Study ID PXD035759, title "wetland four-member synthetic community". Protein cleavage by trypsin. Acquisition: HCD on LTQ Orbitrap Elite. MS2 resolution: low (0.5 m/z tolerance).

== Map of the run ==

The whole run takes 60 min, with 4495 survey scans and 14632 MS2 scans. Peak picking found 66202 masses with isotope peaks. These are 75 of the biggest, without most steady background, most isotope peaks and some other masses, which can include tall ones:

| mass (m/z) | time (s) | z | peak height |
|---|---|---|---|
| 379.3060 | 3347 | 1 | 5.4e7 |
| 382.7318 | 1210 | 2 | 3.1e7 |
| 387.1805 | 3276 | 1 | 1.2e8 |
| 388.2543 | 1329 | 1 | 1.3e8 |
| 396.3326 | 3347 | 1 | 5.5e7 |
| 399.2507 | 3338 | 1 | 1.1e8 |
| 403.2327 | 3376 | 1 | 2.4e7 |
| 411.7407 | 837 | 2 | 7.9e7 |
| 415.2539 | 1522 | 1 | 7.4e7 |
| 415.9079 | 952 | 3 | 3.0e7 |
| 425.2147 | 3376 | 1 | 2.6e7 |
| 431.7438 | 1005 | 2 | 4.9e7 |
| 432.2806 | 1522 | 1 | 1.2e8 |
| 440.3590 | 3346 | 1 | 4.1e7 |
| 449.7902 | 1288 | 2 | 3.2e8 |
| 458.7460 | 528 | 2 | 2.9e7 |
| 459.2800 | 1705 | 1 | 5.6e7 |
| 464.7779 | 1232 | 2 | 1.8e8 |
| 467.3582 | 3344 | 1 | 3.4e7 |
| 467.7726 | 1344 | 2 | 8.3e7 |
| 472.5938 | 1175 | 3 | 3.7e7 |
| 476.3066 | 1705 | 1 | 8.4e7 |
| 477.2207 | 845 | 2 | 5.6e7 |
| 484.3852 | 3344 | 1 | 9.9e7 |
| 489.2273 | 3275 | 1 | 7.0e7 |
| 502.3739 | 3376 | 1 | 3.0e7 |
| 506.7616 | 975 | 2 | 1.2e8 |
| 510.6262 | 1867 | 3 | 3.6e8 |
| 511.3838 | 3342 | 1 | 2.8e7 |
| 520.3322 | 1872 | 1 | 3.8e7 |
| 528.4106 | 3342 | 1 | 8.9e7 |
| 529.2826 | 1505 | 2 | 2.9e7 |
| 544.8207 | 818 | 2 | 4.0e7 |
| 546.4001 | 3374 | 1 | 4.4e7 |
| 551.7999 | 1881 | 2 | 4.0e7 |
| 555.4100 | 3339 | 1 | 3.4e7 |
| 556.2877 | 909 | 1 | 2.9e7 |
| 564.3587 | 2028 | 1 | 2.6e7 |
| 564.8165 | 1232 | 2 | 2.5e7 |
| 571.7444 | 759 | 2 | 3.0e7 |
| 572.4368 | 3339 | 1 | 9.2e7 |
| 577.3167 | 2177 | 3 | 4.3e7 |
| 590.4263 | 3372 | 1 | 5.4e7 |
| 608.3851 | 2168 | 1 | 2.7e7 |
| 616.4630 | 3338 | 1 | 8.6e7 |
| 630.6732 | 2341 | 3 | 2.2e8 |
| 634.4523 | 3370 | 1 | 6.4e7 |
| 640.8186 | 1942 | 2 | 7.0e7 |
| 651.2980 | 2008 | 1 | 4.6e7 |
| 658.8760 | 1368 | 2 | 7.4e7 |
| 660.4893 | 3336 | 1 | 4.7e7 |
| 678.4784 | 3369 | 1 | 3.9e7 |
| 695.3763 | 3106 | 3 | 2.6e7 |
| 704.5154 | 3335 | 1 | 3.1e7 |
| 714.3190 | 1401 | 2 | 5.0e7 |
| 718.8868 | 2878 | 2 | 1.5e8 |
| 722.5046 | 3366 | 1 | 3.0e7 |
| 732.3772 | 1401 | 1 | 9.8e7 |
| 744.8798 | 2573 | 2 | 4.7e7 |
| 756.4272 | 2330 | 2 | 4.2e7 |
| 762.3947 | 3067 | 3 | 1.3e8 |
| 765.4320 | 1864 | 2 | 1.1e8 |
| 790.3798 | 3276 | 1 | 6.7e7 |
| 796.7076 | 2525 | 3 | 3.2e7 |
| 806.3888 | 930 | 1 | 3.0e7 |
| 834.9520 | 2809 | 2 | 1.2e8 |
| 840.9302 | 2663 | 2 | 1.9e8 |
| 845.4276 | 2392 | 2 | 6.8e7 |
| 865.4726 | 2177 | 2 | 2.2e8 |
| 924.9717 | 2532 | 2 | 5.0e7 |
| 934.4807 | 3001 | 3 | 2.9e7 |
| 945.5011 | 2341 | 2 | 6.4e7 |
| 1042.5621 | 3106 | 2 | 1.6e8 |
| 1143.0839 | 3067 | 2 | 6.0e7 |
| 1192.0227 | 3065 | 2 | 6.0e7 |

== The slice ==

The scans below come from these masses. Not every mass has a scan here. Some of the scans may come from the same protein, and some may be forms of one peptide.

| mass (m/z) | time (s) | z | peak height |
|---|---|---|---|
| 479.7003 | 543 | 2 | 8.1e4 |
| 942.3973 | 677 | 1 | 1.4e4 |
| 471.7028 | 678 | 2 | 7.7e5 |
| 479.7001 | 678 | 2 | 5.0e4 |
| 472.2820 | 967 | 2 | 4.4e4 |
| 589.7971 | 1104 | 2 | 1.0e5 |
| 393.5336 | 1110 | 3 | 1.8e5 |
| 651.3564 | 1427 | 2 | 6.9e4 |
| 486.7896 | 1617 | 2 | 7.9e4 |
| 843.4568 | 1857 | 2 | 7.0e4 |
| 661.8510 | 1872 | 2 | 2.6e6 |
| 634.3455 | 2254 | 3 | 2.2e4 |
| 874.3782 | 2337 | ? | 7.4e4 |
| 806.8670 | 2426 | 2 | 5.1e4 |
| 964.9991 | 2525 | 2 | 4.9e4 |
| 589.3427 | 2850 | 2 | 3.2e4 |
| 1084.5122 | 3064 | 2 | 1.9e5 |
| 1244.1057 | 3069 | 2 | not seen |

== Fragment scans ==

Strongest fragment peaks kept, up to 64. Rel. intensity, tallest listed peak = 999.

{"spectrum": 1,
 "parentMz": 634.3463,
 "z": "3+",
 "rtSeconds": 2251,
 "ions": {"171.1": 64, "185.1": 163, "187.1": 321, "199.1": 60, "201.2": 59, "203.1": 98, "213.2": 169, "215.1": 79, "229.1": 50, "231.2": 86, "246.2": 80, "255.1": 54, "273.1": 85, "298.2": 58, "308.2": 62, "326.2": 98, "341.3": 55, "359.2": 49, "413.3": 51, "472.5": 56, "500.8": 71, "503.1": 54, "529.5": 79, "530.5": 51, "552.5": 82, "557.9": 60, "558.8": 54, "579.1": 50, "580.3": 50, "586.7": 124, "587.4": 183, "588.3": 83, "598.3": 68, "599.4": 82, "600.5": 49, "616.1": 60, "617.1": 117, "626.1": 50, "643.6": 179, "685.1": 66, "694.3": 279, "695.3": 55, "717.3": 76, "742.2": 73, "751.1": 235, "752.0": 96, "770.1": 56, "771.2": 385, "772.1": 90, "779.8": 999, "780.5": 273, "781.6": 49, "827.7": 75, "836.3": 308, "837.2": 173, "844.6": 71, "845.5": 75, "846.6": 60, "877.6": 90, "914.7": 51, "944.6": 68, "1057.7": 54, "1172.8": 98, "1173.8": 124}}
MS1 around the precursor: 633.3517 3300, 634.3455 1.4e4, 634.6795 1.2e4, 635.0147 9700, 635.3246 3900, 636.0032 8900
Call: ETIGNTLDLVKENDIVK
Probability: 0.99
From: Elongation factor P (efp, B8I3C7)
Peak assignments:
a2 203.1
b2-H2O 213.2
b2 231.2
y2 246.2
b3-H2O 326.2
y3-H2O 341.3
y10²⁺ 586.7
b6-H2O 598.3
b6-NH3 599.4
y11²⁺ 643.6
y12²⁺ 694.3
y6 717.3
y13²⁺ 751.1
y14²⁺ 779.8
y15²⁺ 836.3
b8 844.6
y7 845.5
y8 944.6
y9 1057.7
y10 1172.8

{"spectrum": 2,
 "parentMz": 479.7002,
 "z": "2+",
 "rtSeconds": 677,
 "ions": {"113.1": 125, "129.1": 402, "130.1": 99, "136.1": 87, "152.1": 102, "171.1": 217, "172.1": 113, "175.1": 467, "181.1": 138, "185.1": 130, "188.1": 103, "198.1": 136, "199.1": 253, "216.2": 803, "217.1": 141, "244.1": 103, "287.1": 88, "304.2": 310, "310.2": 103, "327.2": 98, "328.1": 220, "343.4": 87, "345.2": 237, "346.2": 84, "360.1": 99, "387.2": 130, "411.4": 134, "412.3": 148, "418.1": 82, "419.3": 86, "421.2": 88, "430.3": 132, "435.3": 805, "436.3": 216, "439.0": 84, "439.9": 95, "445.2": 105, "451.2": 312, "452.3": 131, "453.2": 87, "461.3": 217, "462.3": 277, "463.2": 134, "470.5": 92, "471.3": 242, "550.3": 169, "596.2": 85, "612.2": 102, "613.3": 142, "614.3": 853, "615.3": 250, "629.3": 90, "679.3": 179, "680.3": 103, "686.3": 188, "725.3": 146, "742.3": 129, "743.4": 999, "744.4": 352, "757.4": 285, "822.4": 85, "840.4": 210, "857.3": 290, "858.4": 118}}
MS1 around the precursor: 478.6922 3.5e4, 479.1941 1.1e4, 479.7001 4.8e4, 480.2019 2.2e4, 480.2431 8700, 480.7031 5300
Call: TNEYM[Oxidation]ER
Probability: 0.99
From: Elongation factor P (efp, B8I3C7)
Peak assignments:
imm(Y) 136.1
y1 175.1
a2 188.1
b2-H2O 198.1
b2-NH3 199.1
b2 216.2
y2-NH3 287.1
y2 304.2
b3-H2O 327.2
b3-NH3 328.1
b3 345.2
y3 451.2
y3 iso1 452.3
y4 614.3
y4 iso1 615.3
y5-H2O 725.3
y5 743.4
y5 iso1 744.4
y6 857.3
y6 iso1 858.4

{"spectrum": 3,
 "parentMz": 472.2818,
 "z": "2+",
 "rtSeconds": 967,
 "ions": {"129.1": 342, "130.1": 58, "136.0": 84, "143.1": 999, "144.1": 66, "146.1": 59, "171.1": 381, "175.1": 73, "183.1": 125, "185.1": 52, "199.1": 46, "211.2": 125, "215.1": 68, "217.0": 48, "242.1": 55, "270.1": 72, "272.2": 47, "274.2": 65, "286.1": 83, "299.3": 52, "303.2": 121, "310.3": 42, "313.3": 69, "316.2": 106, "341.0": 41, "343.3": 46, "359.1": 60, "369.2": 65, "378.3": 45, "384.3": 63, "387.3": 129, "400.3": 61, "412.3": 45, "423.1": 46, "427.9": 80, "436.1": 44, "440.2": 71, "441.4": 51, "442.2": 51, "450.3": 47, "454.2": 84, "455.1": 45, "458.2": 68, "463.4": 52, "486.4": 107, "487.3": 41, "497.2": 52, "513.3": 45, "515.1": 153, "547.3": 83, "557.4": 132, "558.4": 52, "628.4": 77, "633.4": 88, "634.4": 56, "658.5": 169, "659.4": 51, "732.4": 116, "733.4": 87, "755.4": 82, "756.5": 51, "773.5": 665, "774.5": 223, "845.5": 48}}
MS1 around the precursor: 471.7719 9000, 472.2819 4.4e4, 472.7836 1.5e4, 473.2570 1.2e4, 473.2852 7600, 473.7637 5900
Call: GLDLSVALR
Probability: 0.60
Alternative assignments: another sequence or form - 0.40
From: Phosphoesterase, RecJ domain protein (MCON_2091, F4BX78, Methanothrix soehngenii), if the peptide is right
Peak assignments:
a2 143.1
b2 171.1
y1 175.1
b3 286.1
y7²⁺ 387.3
a7 628.4
y6 658.5
y6 iso1 659.4
y7-H2O 755.4
y7 773.5
y7 iso1 774.5

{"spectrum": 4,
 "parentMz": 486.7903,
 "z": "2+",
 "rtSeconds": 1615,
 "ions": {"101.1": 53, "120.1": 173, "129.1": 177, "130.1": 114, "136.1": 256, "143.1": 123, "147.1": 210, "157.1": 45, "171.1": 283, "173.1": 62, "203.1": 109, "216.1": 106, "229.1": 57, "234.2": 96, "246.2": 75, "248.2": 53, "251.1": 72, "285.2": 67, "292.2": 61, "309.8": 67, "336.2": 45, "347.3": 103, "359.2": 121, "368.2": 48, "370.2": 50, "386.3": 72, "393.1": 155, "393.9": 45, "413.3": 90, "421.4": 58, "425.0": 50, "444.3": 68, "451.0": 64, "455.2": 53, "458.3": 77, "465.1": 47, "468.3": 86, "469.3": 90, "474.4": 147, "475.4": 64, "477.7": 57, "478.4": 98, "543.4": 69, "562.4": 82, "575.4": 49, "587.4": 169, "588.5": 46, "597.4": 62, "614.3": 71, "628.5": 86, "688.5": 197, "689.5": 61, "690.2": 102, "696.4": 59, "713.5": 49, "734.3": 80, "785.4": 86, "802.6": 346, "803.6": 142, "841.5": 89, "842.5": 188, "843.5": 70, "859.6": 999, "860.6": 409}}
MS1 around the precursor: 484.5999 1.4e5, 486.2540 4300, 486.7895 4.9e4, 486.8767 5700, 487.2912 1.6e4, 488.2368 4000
Call: IGNTLDLVK
Probability: 0.99
From: Elongation factor P (efp, B8I3C7)
Peak assignments:
y1-H2O 129.1
a2 143.1
y1 147.1
b2 171.1
y2 246.2
b3 285.2
y3 359.2
b4-H2O 368.2
b4 386.3
y4 474.4
y4 iso1 475.4
y5 587.4
y5 iso1 588.5
b6-NH3 597.4
b6 614.3
y6 688.5
y6 iso1 689.5
y7 802.6
y7 iso1 803.6
y8-H2O 841.5
y8-NH3 842.5
y8-NH3 iso1 843.5
y8 859.6
y8 iso1 860.6

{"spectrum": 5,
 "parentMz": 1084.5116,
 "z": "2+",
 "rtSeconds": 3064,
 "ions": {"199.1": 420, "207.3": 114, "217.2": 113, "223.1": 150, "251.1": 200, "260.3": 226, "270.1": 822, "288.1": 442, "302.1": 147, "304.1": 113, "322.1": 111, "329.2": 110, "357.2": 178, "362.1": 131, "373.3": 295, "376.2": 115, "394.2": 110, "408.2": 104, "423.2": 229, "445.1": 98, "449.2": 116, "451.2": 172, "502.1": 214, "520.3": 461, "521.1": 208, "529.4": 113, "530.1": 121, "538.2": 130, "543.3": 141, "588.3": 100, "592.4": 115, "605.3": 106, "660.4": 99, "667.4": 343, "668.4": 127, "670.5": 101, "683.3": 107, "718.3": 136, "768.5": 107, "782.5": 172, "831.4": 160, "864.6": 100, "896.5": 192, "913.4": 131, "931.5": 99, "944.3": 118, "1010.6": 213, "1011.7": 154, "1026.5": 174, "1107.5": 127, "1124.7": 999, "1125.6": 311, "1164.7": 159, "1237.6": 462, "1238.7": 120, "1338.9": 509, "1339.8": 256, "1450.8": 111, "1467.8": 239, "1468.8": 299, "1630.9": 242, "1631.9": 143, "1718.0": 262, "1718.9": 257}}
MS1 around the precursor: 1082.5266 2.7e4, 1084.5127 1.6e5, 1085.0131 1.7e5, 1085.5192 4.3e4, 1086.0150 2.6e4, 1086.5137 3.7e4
Call: DTAYSYETINNNDFFLIK
Probability: 0.99
From: Uncharacterized protein (Ccel_2529, B8I692)
Peak assignments:
b2-H2O 199.1
b2 217.2
y2 260.3
b3-H2O 270.1
b3 288.1
y3 373.3
a4 423.2
b4 451.2
y4 520.3
y4 iso1 521.1
b5 538.2
y5 667.4
y5 iso1 668.4
b6-H2O 683.3
y6 782.5
y7 896.5
b8-H2O 913.4
b8 931.5
y8 1010.6
y8 iso1 1011.7
b9-H2O 1026.5
y9-NH3 1107.5
y9 1124.7
y9 iso1 1125.6
y10 1237.6
y10 iso1 1238.7
y11 1338.9
y11 iso1 1339.8
y12-NH3 1450.8
y12 1467.8
y13 1630.9
y13 iso1 1631.9
y14 1718.0
y14 iso1 1718.9

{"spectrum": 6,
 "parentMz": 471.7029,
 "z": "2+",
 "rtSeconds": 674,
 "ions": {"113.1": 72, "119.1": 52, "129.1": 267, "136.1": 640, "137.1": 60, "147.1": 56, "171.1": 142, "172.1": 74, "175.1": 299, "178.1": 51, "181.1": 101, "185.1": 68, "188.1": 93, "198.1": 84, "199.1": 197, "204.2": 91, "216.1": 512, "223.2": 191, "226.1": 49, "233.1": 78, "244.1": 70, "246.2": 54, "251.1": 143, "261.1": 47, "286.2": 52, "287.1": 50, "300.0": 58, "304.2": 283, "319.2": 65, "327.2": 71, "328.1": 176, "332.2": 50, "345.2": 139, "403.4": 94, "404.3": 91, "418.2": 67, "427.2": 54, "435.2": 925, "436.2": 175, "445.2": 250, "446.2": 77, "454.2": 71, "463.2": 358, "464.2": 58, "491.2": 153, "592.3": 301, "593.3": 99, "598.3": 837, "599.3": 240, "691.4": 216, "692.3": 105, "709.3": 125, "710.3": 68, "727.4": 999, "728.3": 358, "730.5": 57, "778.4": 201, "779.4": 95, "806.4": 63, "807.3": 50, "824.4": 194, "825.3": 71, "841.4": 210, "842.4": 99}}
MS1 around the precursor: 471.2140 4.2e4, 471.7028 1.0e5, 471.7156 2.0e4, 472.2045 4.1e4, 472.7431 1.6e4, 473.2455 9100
Compared with scan 2, this peptide measures about 15.99 Da lighter. Shared peaks include scan 2's b2, b3, y1 and y2. Moved by the same mass: scan 2's y3 to 435.2, y4 to 598.3, y5 to 727.4, y6 to 841.4.
Call: TNEYMER
Probability: 0.99
From: Elongation factor P (efp, B8I3C7)
Peak assignments:
imm(Y) 136.1
y1 175.1
a2 188.1
b2-H2O 198.1
b2-NH3 199.1
b2 216.1
y2-H2O 286.2
y2 304.2
b3-H2O 327.2
b3-NH3 328.1
b3 345.2
y3-NH3 418.2
y3 435.2
y3 iso1 436.2
precursor-H2O²⁺ 463.2
b4-NH3 491.2
y4 598.3
y4 iso1 599.3
y5-H2O 709.3
y5 727.4
y5 iso1 728.3
y6-NH3 824.4
y6-NH3 iso1 825.3
y6 841.4
y6 iso1 842.4

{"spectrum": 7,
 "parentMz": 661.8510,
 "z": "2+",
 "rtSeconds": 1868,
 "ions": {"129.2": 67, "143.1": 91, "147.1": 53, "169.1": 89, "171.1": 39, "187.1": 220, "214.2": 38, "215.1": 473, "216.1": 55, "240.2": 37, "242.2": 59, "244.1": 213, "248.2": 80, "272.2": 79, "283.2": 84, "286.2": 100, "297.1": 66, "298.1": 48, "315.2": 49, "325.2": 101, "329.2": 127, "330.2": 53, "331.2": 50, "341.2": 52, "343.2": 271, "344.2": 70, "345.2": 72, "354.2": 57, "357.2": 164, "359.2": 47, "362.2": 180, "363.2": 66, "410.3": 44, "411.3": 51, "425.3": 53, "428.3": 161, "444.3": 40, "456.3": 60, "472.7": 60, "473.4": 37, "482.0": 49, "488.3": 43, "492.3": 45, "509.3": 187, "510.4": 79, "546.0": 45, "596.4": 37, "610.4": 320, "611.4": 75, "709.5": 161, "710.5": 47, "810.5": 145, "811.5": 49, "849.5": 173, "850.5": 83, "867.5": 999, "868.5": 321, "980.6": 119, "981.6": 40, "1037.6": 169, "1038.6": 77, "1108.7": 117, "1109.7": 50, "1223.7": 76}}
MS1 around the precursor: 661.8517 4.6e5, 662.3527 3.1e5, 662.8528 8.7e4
Call: VDAGIGTVTFNTK
Probability: 0.99
From: S-layer domain protein (Ccel_3019, B8I8X9)
Peak assignments:
y1-H2O 129.2
y1 147.1
a2 187.1
b2 215.1
y2 248.2
b3 286.2
a4 315.2
b4-H2O 325.2
b4 343.2
y3-NH3 345.2
y3 362.2
a5 428.3
b5 456.3
y4-NH3 492.3
y4 509.3
y4 iso1 510.4
b7-H2O 596.4
y5 610.4
y5 iso1 611.4
y6 709.5
y6 iso1 710.5
y7 810.5
y7 iso1 811.5
y8-H2O 849.5
y8 867.5
y8 iso1 868.5
y9 980.6
y9 iso1 981.6
y10 1037.6
y10 iso1 1038.6
y11 1108.7
y11 iso1 1109.7
y12 1223.7

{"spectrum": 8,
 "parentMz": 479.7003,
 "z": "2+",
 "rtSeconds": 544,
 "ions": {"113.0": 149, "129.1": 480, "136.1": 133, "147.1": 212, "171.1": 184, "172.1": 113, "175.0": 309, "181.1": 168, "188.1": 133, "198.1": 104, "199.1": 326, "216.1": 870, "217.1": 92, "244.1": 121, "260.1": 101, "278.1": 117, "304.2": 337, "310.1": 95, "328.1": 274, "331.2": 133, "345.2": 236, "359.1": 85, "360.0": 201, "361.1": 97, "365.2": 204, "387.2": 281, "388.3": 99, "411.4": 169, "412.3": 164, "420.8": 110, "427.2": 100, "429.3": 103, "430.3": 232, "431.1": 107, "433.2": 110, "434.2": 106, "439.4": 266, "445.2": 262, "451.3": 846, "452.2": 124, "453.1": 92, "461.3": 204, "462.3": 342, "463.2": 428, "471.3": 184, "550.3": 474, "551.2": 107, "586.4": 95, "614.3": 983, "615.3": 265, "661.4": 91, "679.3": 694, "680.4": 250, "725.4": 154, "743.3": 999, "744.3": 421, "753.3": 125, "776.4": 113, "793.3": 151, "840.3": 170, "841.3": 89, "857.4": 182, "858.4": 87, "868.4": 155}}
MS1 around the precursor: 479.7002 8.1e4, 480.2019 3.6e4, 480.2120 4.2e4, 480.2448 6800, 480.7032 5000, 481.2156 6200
Same precursor as scan 2, but 2 min earlier. The peaks in common include scan 2's b2, b3, y1, y2, y3, y4, y5 and y6.
Call: TNEYM[Oxidation]ER
Probability: 0.99
From: Elongation factor P (efp, B8I3C7)
Peak assignments:
imm(Y) 136.1
y1 175.0
a2 188.1
b2-H2O 198.1
b2-NH3 199.1
b2 216.1
y2 304.2
b3-NH3 328.1
b3 345.2
y6²⁺ 429.3
y3-H2O 433.2
y3 451.3
y3 iso1 452.2
y4 614.3
y4 iso1 615.3
y5-H2O 725.4
y5 743.3
y5 iso1 744.3
y6-NH3 840.3
y6-NH3 iso1 841.3
y6 857.4
y6 iso1 858.4

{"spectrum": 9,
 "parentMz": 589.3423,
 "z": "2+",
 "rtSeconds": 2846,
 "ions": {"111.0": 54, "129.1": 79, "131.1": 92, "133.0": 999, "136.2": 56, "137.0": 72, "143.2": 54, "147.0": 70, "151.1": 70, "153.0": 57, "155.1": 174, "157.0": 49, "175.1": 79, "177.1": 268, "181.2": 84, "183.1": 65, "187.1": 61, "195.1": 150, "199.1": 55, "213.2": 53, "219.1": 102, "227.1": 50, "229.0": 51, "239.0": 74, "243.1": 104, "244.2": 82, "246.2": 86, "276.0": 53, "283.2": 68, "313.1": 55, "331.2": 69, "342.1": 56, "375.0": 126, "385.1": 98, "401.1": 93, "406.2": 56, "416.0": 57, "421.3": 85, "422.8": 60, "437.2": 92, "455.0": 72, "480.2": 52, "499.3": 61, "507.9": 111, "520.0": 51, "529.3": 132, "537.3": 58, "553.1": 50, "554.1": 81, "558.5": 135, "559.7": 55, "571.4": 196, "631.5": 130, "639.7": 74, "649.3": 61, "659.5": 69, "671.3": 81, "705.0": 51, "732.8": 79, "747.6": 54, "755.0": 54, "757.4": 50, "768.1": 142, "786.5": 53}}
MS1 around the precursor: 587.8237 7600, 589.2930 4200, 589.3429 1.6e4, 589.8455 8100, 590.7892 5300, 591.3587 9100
Call: none found

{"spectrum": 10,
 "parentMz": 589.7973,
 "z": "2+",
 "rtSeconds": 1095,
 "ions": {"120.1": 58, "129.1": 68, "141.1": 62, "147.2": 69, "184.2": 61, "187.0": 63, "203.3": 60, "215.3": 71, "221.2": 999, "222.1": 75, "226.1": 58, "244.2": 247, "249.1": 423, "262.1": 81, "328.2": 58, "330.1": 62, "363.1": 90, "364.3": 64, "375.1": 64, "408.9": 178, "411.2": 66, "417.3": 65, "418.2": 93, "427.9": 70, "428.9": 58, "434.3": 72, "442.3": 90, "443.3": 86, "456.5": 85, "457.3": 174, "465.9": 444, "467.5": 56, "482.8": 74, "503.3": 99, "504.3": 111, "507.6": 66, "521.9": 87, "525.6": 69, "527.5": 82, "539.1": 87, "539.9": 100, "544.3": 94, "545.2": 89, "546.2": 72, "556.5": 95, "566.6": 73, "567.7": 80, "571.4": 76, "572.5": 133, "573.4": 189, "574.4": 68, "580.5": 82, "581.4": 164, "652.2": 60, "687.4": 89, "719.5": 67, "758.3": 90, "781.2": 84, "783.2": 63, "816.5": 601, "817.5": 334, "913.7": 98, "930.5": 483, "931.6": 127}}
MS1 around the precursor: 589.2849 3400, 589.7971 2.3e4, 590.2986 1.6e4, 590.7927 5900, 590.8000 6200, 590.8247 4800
Call: TFNPTDKMPK
Probability: 0.99
From: Elongation factor P (efp, B8I3C7)
Peak assignments:
imm(F) 120.1
y1-H2O 129.1
y1 147.2
a2 221.2
y2-H2O 226.1
y2 244.2
b2 249.1
b3 363.1
y3 375.1
y7²⁺ 408.9
b4-H2O 442.3
y8²⁺ 465.9
y4 503.3
b5-NH3 544.3
y6 719.5
y7 816.5
y7 iso1 817.5
y8 930.5
y8 iso1 931.6

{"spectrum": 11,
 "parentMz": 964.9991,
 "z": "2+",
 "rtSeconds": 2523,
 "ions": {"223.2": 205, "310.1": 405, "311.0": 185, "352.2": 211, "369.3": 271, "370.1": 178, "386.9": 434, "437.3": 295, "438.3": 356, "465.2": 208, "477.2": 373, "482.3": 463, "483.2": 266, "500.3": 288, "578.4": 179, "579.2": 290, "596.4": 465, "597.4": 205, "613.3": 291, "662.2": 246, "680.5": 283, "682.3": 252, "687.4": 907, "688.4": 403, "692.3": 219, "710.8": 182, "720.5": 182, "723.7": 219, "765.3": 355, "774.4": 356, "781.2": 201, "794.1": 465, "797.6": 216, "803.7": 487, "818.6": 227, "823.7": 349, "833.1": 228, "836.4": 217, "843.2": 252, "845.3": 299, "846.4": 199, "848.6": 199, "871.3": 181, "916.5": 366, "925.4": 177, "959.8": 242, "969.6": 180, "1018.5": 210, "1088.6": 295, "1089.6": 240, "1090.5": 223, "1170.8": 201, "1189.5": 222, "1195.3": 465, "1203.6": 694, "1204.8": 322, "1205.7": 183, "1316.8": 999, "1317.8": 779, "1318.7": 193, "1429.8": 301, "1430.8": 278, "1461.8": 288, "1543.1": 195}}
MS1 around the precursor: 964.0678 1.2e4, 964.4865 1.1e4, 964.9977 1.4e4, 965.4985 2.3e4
Call: GNNTLILDATAASPLSNEK
Probability: 0.99
From: Uncharacterized protein (Ccel_2529, B8I692)
Peak assignments:
b4-H2O 369.3
b4-NH3 370.1
b4 386.9
y4 477.2
b5-H2O 482.3
b5 500.3
b6-NH3 596.4
b6-NH3 iso1 597.4
b6 613.3
y6 687.4
y6 iso1 688.4
y7 774.4
y8 845.3
y8 iso1 846.4
y9 916.5
y11 1088.6
y11 iso1 1089.6
y12 1203.6
y12 iso1 1204.8
y13 1316.8
y13 iso1 1317.8
y14 1429.8
y14 iso1 1430.8
y15 1543.1

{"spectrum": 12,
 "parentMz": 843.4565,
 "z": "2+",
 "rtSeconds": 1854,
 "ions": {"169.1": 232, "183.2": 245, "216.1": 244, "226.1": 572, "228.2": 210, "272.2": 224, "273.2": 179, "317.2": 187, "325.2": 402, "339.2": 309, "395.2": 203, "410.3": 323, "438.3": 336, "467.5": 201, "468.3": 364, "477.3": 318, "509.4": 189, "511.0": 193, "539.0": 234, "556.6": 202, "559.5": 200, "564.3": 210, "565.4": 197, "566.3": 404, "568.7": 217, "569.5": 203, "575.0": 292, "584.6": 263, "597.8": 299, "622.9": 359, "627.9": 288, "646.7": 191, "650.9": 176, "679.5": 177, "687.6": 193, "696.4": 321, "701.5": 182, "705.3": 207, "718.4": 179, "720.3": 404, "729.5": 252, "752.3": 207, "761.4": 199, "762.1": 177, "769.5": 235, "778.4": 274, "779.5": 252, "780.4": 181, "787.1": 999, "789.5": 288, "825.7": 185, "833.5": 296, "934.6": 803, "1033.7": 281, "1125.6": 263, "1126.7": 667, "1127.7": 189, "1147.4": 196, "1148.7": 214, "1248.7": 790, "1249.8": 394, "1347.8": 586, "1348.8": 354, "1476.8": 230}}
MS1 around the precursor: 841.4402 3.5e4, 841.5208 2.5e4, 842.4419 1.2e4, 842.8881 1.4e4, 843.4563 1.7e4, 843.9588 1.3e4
Call: LPQVTNVTLNETGTAK
Probability: 0.99
From: Uncharacterized protein (Ccel_2529, B8I692)
Peak assignments:
a2 183.2
b3 339.2
a4 410.3
b4 438.3
y5 477.3
y7 720.3
y14-H2O²⁺ 729.5
y15²⁺ 787.1
y8 833.5
y9 934.6
y10 1033.7
y12 1248.7
y12 iso1 1249.8
y13 1347.8
y13 iso1 1348.8

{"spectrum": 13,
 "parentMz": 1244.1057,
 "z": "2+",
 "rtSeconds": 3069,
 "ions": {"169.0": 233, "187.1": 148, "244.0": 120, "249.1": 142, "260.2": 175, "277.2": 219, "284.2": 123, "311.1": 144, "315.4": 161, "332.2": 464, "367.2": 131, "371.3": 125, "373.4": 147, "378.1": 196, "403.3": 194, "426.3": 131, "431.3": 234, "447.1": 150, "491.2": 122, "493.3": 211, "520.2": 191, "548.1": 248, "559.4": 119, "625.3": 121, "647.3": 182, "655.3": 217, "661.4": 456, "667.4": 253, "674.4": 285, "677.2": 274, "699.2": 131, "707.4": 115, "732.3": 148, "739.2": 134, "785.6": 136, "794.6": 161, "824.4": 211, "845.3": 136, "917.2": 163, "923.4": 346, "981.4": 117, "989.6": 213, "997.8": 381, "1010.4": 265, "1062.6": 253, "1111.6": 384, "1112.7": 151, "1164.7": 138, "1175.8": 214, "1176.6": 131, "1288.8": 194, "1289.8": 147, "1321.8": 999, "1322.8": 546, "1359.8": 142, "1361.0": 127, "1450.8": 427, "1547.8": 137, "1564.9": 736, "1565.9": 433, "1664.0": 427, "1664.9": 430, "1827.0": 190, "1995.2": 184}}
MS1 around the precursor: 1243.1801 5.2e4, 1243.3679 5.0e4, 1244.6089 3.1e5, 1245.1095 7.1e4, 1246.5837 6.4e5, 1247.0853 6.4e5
Call: FETDPAYVNEPITNNDFFIIK
Probability: 0.99
From: Uncharacterized protein (Ccel_2529, B8I692)
Peak assignments:
a2 249.1
y2 260.2
b2 277.2
y3 373.4
b4 493.3
b6 661.4
y5 667.4
b7 824.4
b8 923.4
y17²⁺ 997.8
y9 1111.6
y9 iso1 1112.7
y11 1321.8
y11 iso1 1322.8
y12 1450.8
y13-NH3 1547.8
y13 1564.9
y13 iso1 1565.9
y14 1664.0
y14 iso1 1664.9
y15 1827.0
y17 1995.2

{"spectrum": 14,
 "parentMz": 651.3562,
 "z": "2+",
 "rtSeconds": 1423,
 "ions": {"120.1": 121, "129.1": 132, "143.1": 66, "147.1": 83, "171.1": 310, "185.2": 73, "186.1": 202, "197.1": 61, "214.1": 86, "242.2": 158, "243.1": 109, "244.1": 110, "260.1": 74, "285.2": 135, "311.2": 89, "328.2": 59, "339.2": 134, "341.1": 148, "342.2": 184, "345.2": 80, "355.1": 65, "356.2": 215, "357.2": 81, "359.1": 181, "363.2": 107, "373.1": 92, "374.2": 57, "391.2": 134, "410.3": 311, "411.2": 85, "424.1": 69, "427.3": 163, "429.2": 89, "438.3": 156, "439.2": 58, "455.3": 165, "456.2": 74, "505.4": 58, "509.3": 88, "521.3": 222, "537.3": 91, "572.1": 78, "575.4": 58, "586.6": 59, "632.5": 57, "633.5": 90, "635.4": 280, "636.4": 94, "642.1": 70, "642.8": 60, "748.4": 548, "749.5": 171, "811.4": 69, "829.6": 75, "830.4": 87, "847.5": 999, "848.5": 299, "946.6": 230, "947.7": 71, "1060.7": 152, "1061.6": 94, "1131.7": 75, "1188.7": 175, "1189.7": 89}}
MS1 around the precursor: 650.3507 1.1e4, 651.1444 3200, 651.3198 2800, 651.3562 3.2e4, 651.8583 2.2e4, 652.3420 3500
Call: LGANVVLNGTTDK
Probability: 0.99
From: 3-oxoacyl-[acyl-carrier-protein] reductase (Ccel_0684, B8I7Q7)
Peak assignments:
y1-H2O 129.1
a2 143.1
y1 147.1
b2 171.1
a3 214.1
b3 242.2
y2-H2O 244.1
a4 328.2
b4-NH3 339.2
y3-H2O 345.2
b4 356.2
y3 363.2
a5 427.3
b5-NH3 438.3
b5-NH3 iso1 439.2
b5 455.3
y5 521.3
b6-NH3 537.3
y6 635.4
y6 iso1 636.4
y7 748.4
y7 iso1 749.5
y8-NH3 830.4
y8 847.5
y8 iso1 848.5
y9 946.6
y9 iso1 947.7
y10 1060.7
y10 iso1 1061.6
y11 1131.7
y12 1188.7
y12 iso1 1189.7

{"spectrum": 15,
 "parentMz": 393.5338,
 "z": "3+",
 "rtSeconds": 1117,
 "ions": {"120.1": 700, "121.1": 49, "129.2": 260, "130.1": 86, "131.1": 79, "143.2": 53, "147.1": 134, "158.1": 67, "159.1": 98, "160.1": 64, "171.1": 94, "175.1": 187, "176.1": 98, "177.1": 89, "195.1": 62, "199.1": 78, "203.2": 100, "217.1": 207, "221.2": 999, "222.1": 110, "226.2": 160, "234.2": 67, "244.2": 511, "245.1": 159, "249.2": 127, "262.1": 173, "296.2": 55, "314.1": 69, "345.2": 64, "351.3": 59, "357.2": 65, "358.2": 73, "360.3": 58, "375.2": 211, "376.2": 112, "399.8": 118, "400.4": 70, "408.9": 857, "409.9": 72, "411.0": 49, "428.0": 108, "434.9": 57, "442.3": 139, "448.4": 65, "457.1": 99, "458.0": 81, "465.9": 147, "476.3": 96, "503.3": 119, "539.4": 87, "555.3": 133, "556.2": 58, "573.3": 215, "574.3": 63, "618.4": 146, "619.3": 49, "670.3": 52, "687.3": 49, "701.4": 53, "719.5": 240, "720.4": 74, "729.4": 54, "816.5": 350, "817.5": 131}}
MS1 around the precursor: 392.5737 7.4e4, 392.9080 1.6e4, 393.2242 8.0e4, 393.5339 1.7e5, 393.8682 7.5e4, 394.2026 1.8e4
Same neutral mass as scan 10, in a different charge state and at about the same time. Shared peaks include scan 10's y1, y2, y3, y4, y6, y7, y7²⁺ and y8²⁺.
Call: TFNPTDKMPK
Probability: 0.99
From: Elongation factor P (efp, B8I3C7)
Peak assignments:
imm(F) 120.1
y1-H2O 129.2
y1 147.1
a2 221.2
y2-H2O 226.2
y2 244.2
b2 249.2
b3-H2O 345.2
y3-H2O 357.2
y3-NH3 358.2
y6²⁺ 360.3
y3 375.2
y7-H2O²⁺ 399.8
y7²⁺ 408.9
b4-H2O 442.3
y8²⁺ 465.9
y4 503.3
y9²⁺ 539.4
y5 618.4
y5 iso1 619.3
y6-H2O 701.4
y6 719.5
y6 iso1 720.4
y7 816.5
y7 iso1 817.5

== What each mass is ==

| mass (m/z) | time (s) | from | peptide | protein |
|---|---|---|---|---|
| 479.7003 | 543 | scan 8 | TNEYM[Oxidation]ER | efp |
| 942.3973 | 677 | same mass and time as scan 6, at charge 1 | TNEYMER | efp |
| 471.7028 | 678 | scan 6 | TNEYMER | efp |
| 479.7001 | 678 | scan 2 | TNEYM[Oxidation]ER | efp |
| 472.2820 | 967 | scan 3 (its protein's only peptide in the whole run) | GLDLSVALR (uncertain) | Phosphoesterase, RecJ domain protein (F4BX78), if the peptide is right (rests on one peptide) |
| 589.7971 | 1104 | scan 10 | TFNPTDKMPK | efp |
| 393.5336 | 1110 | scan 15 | TFNPTDKMPK | efp |
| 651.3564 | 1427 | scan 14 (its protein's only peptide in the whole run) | LGANVVLNGTTDK | 3-oxoacyl-[acyl-carrier-protein] reductase (B8I7Q7) (rests on one peptide) |
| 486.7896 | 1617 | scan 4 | IGNTLDLVK | efp |
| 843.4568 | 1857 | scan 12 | LPQVTNVTLNETGTAK | Uncharacterized protein (B8I692) |
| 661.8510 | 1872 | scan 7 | VDAGIGTVTFNTK | S-layer domain protein (B8I8X9) |
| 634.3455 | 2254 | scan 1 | ETIGNTLDLVKENDIVK | efp |
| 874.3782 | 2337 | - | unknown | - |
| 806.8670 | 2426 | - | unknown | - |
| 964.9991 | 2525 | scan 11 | GNNTLILDATAASPLSNEK | Uncharacterized protein (B8I692) |
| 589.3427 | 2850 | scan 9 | unknown | - |
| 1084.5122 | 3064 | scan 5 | DTAYSYETINNNDFFLIK | Uncharacterized protein (B8I692) |
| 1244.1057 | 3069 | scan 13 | FETDPAYVNEPITNNDFFIIK | Uncharacterized protein (B8I692) |

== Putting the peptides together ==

- Scans 1, 2, 4, 6, 8, 10 and 15: 4 peptides of Elongation factor P (efp, B8I3C7). These scans cover residues 53-62, 96-112 and 178-184 of its 186 residues.
- Scans 5, 11, 12 and 13: 4 peptides of Uncharacterized protein (Ccel_2529, B8I692). These scans cover residues 351-371, 396-411, 562-580 and 666-683 of its 944 residues.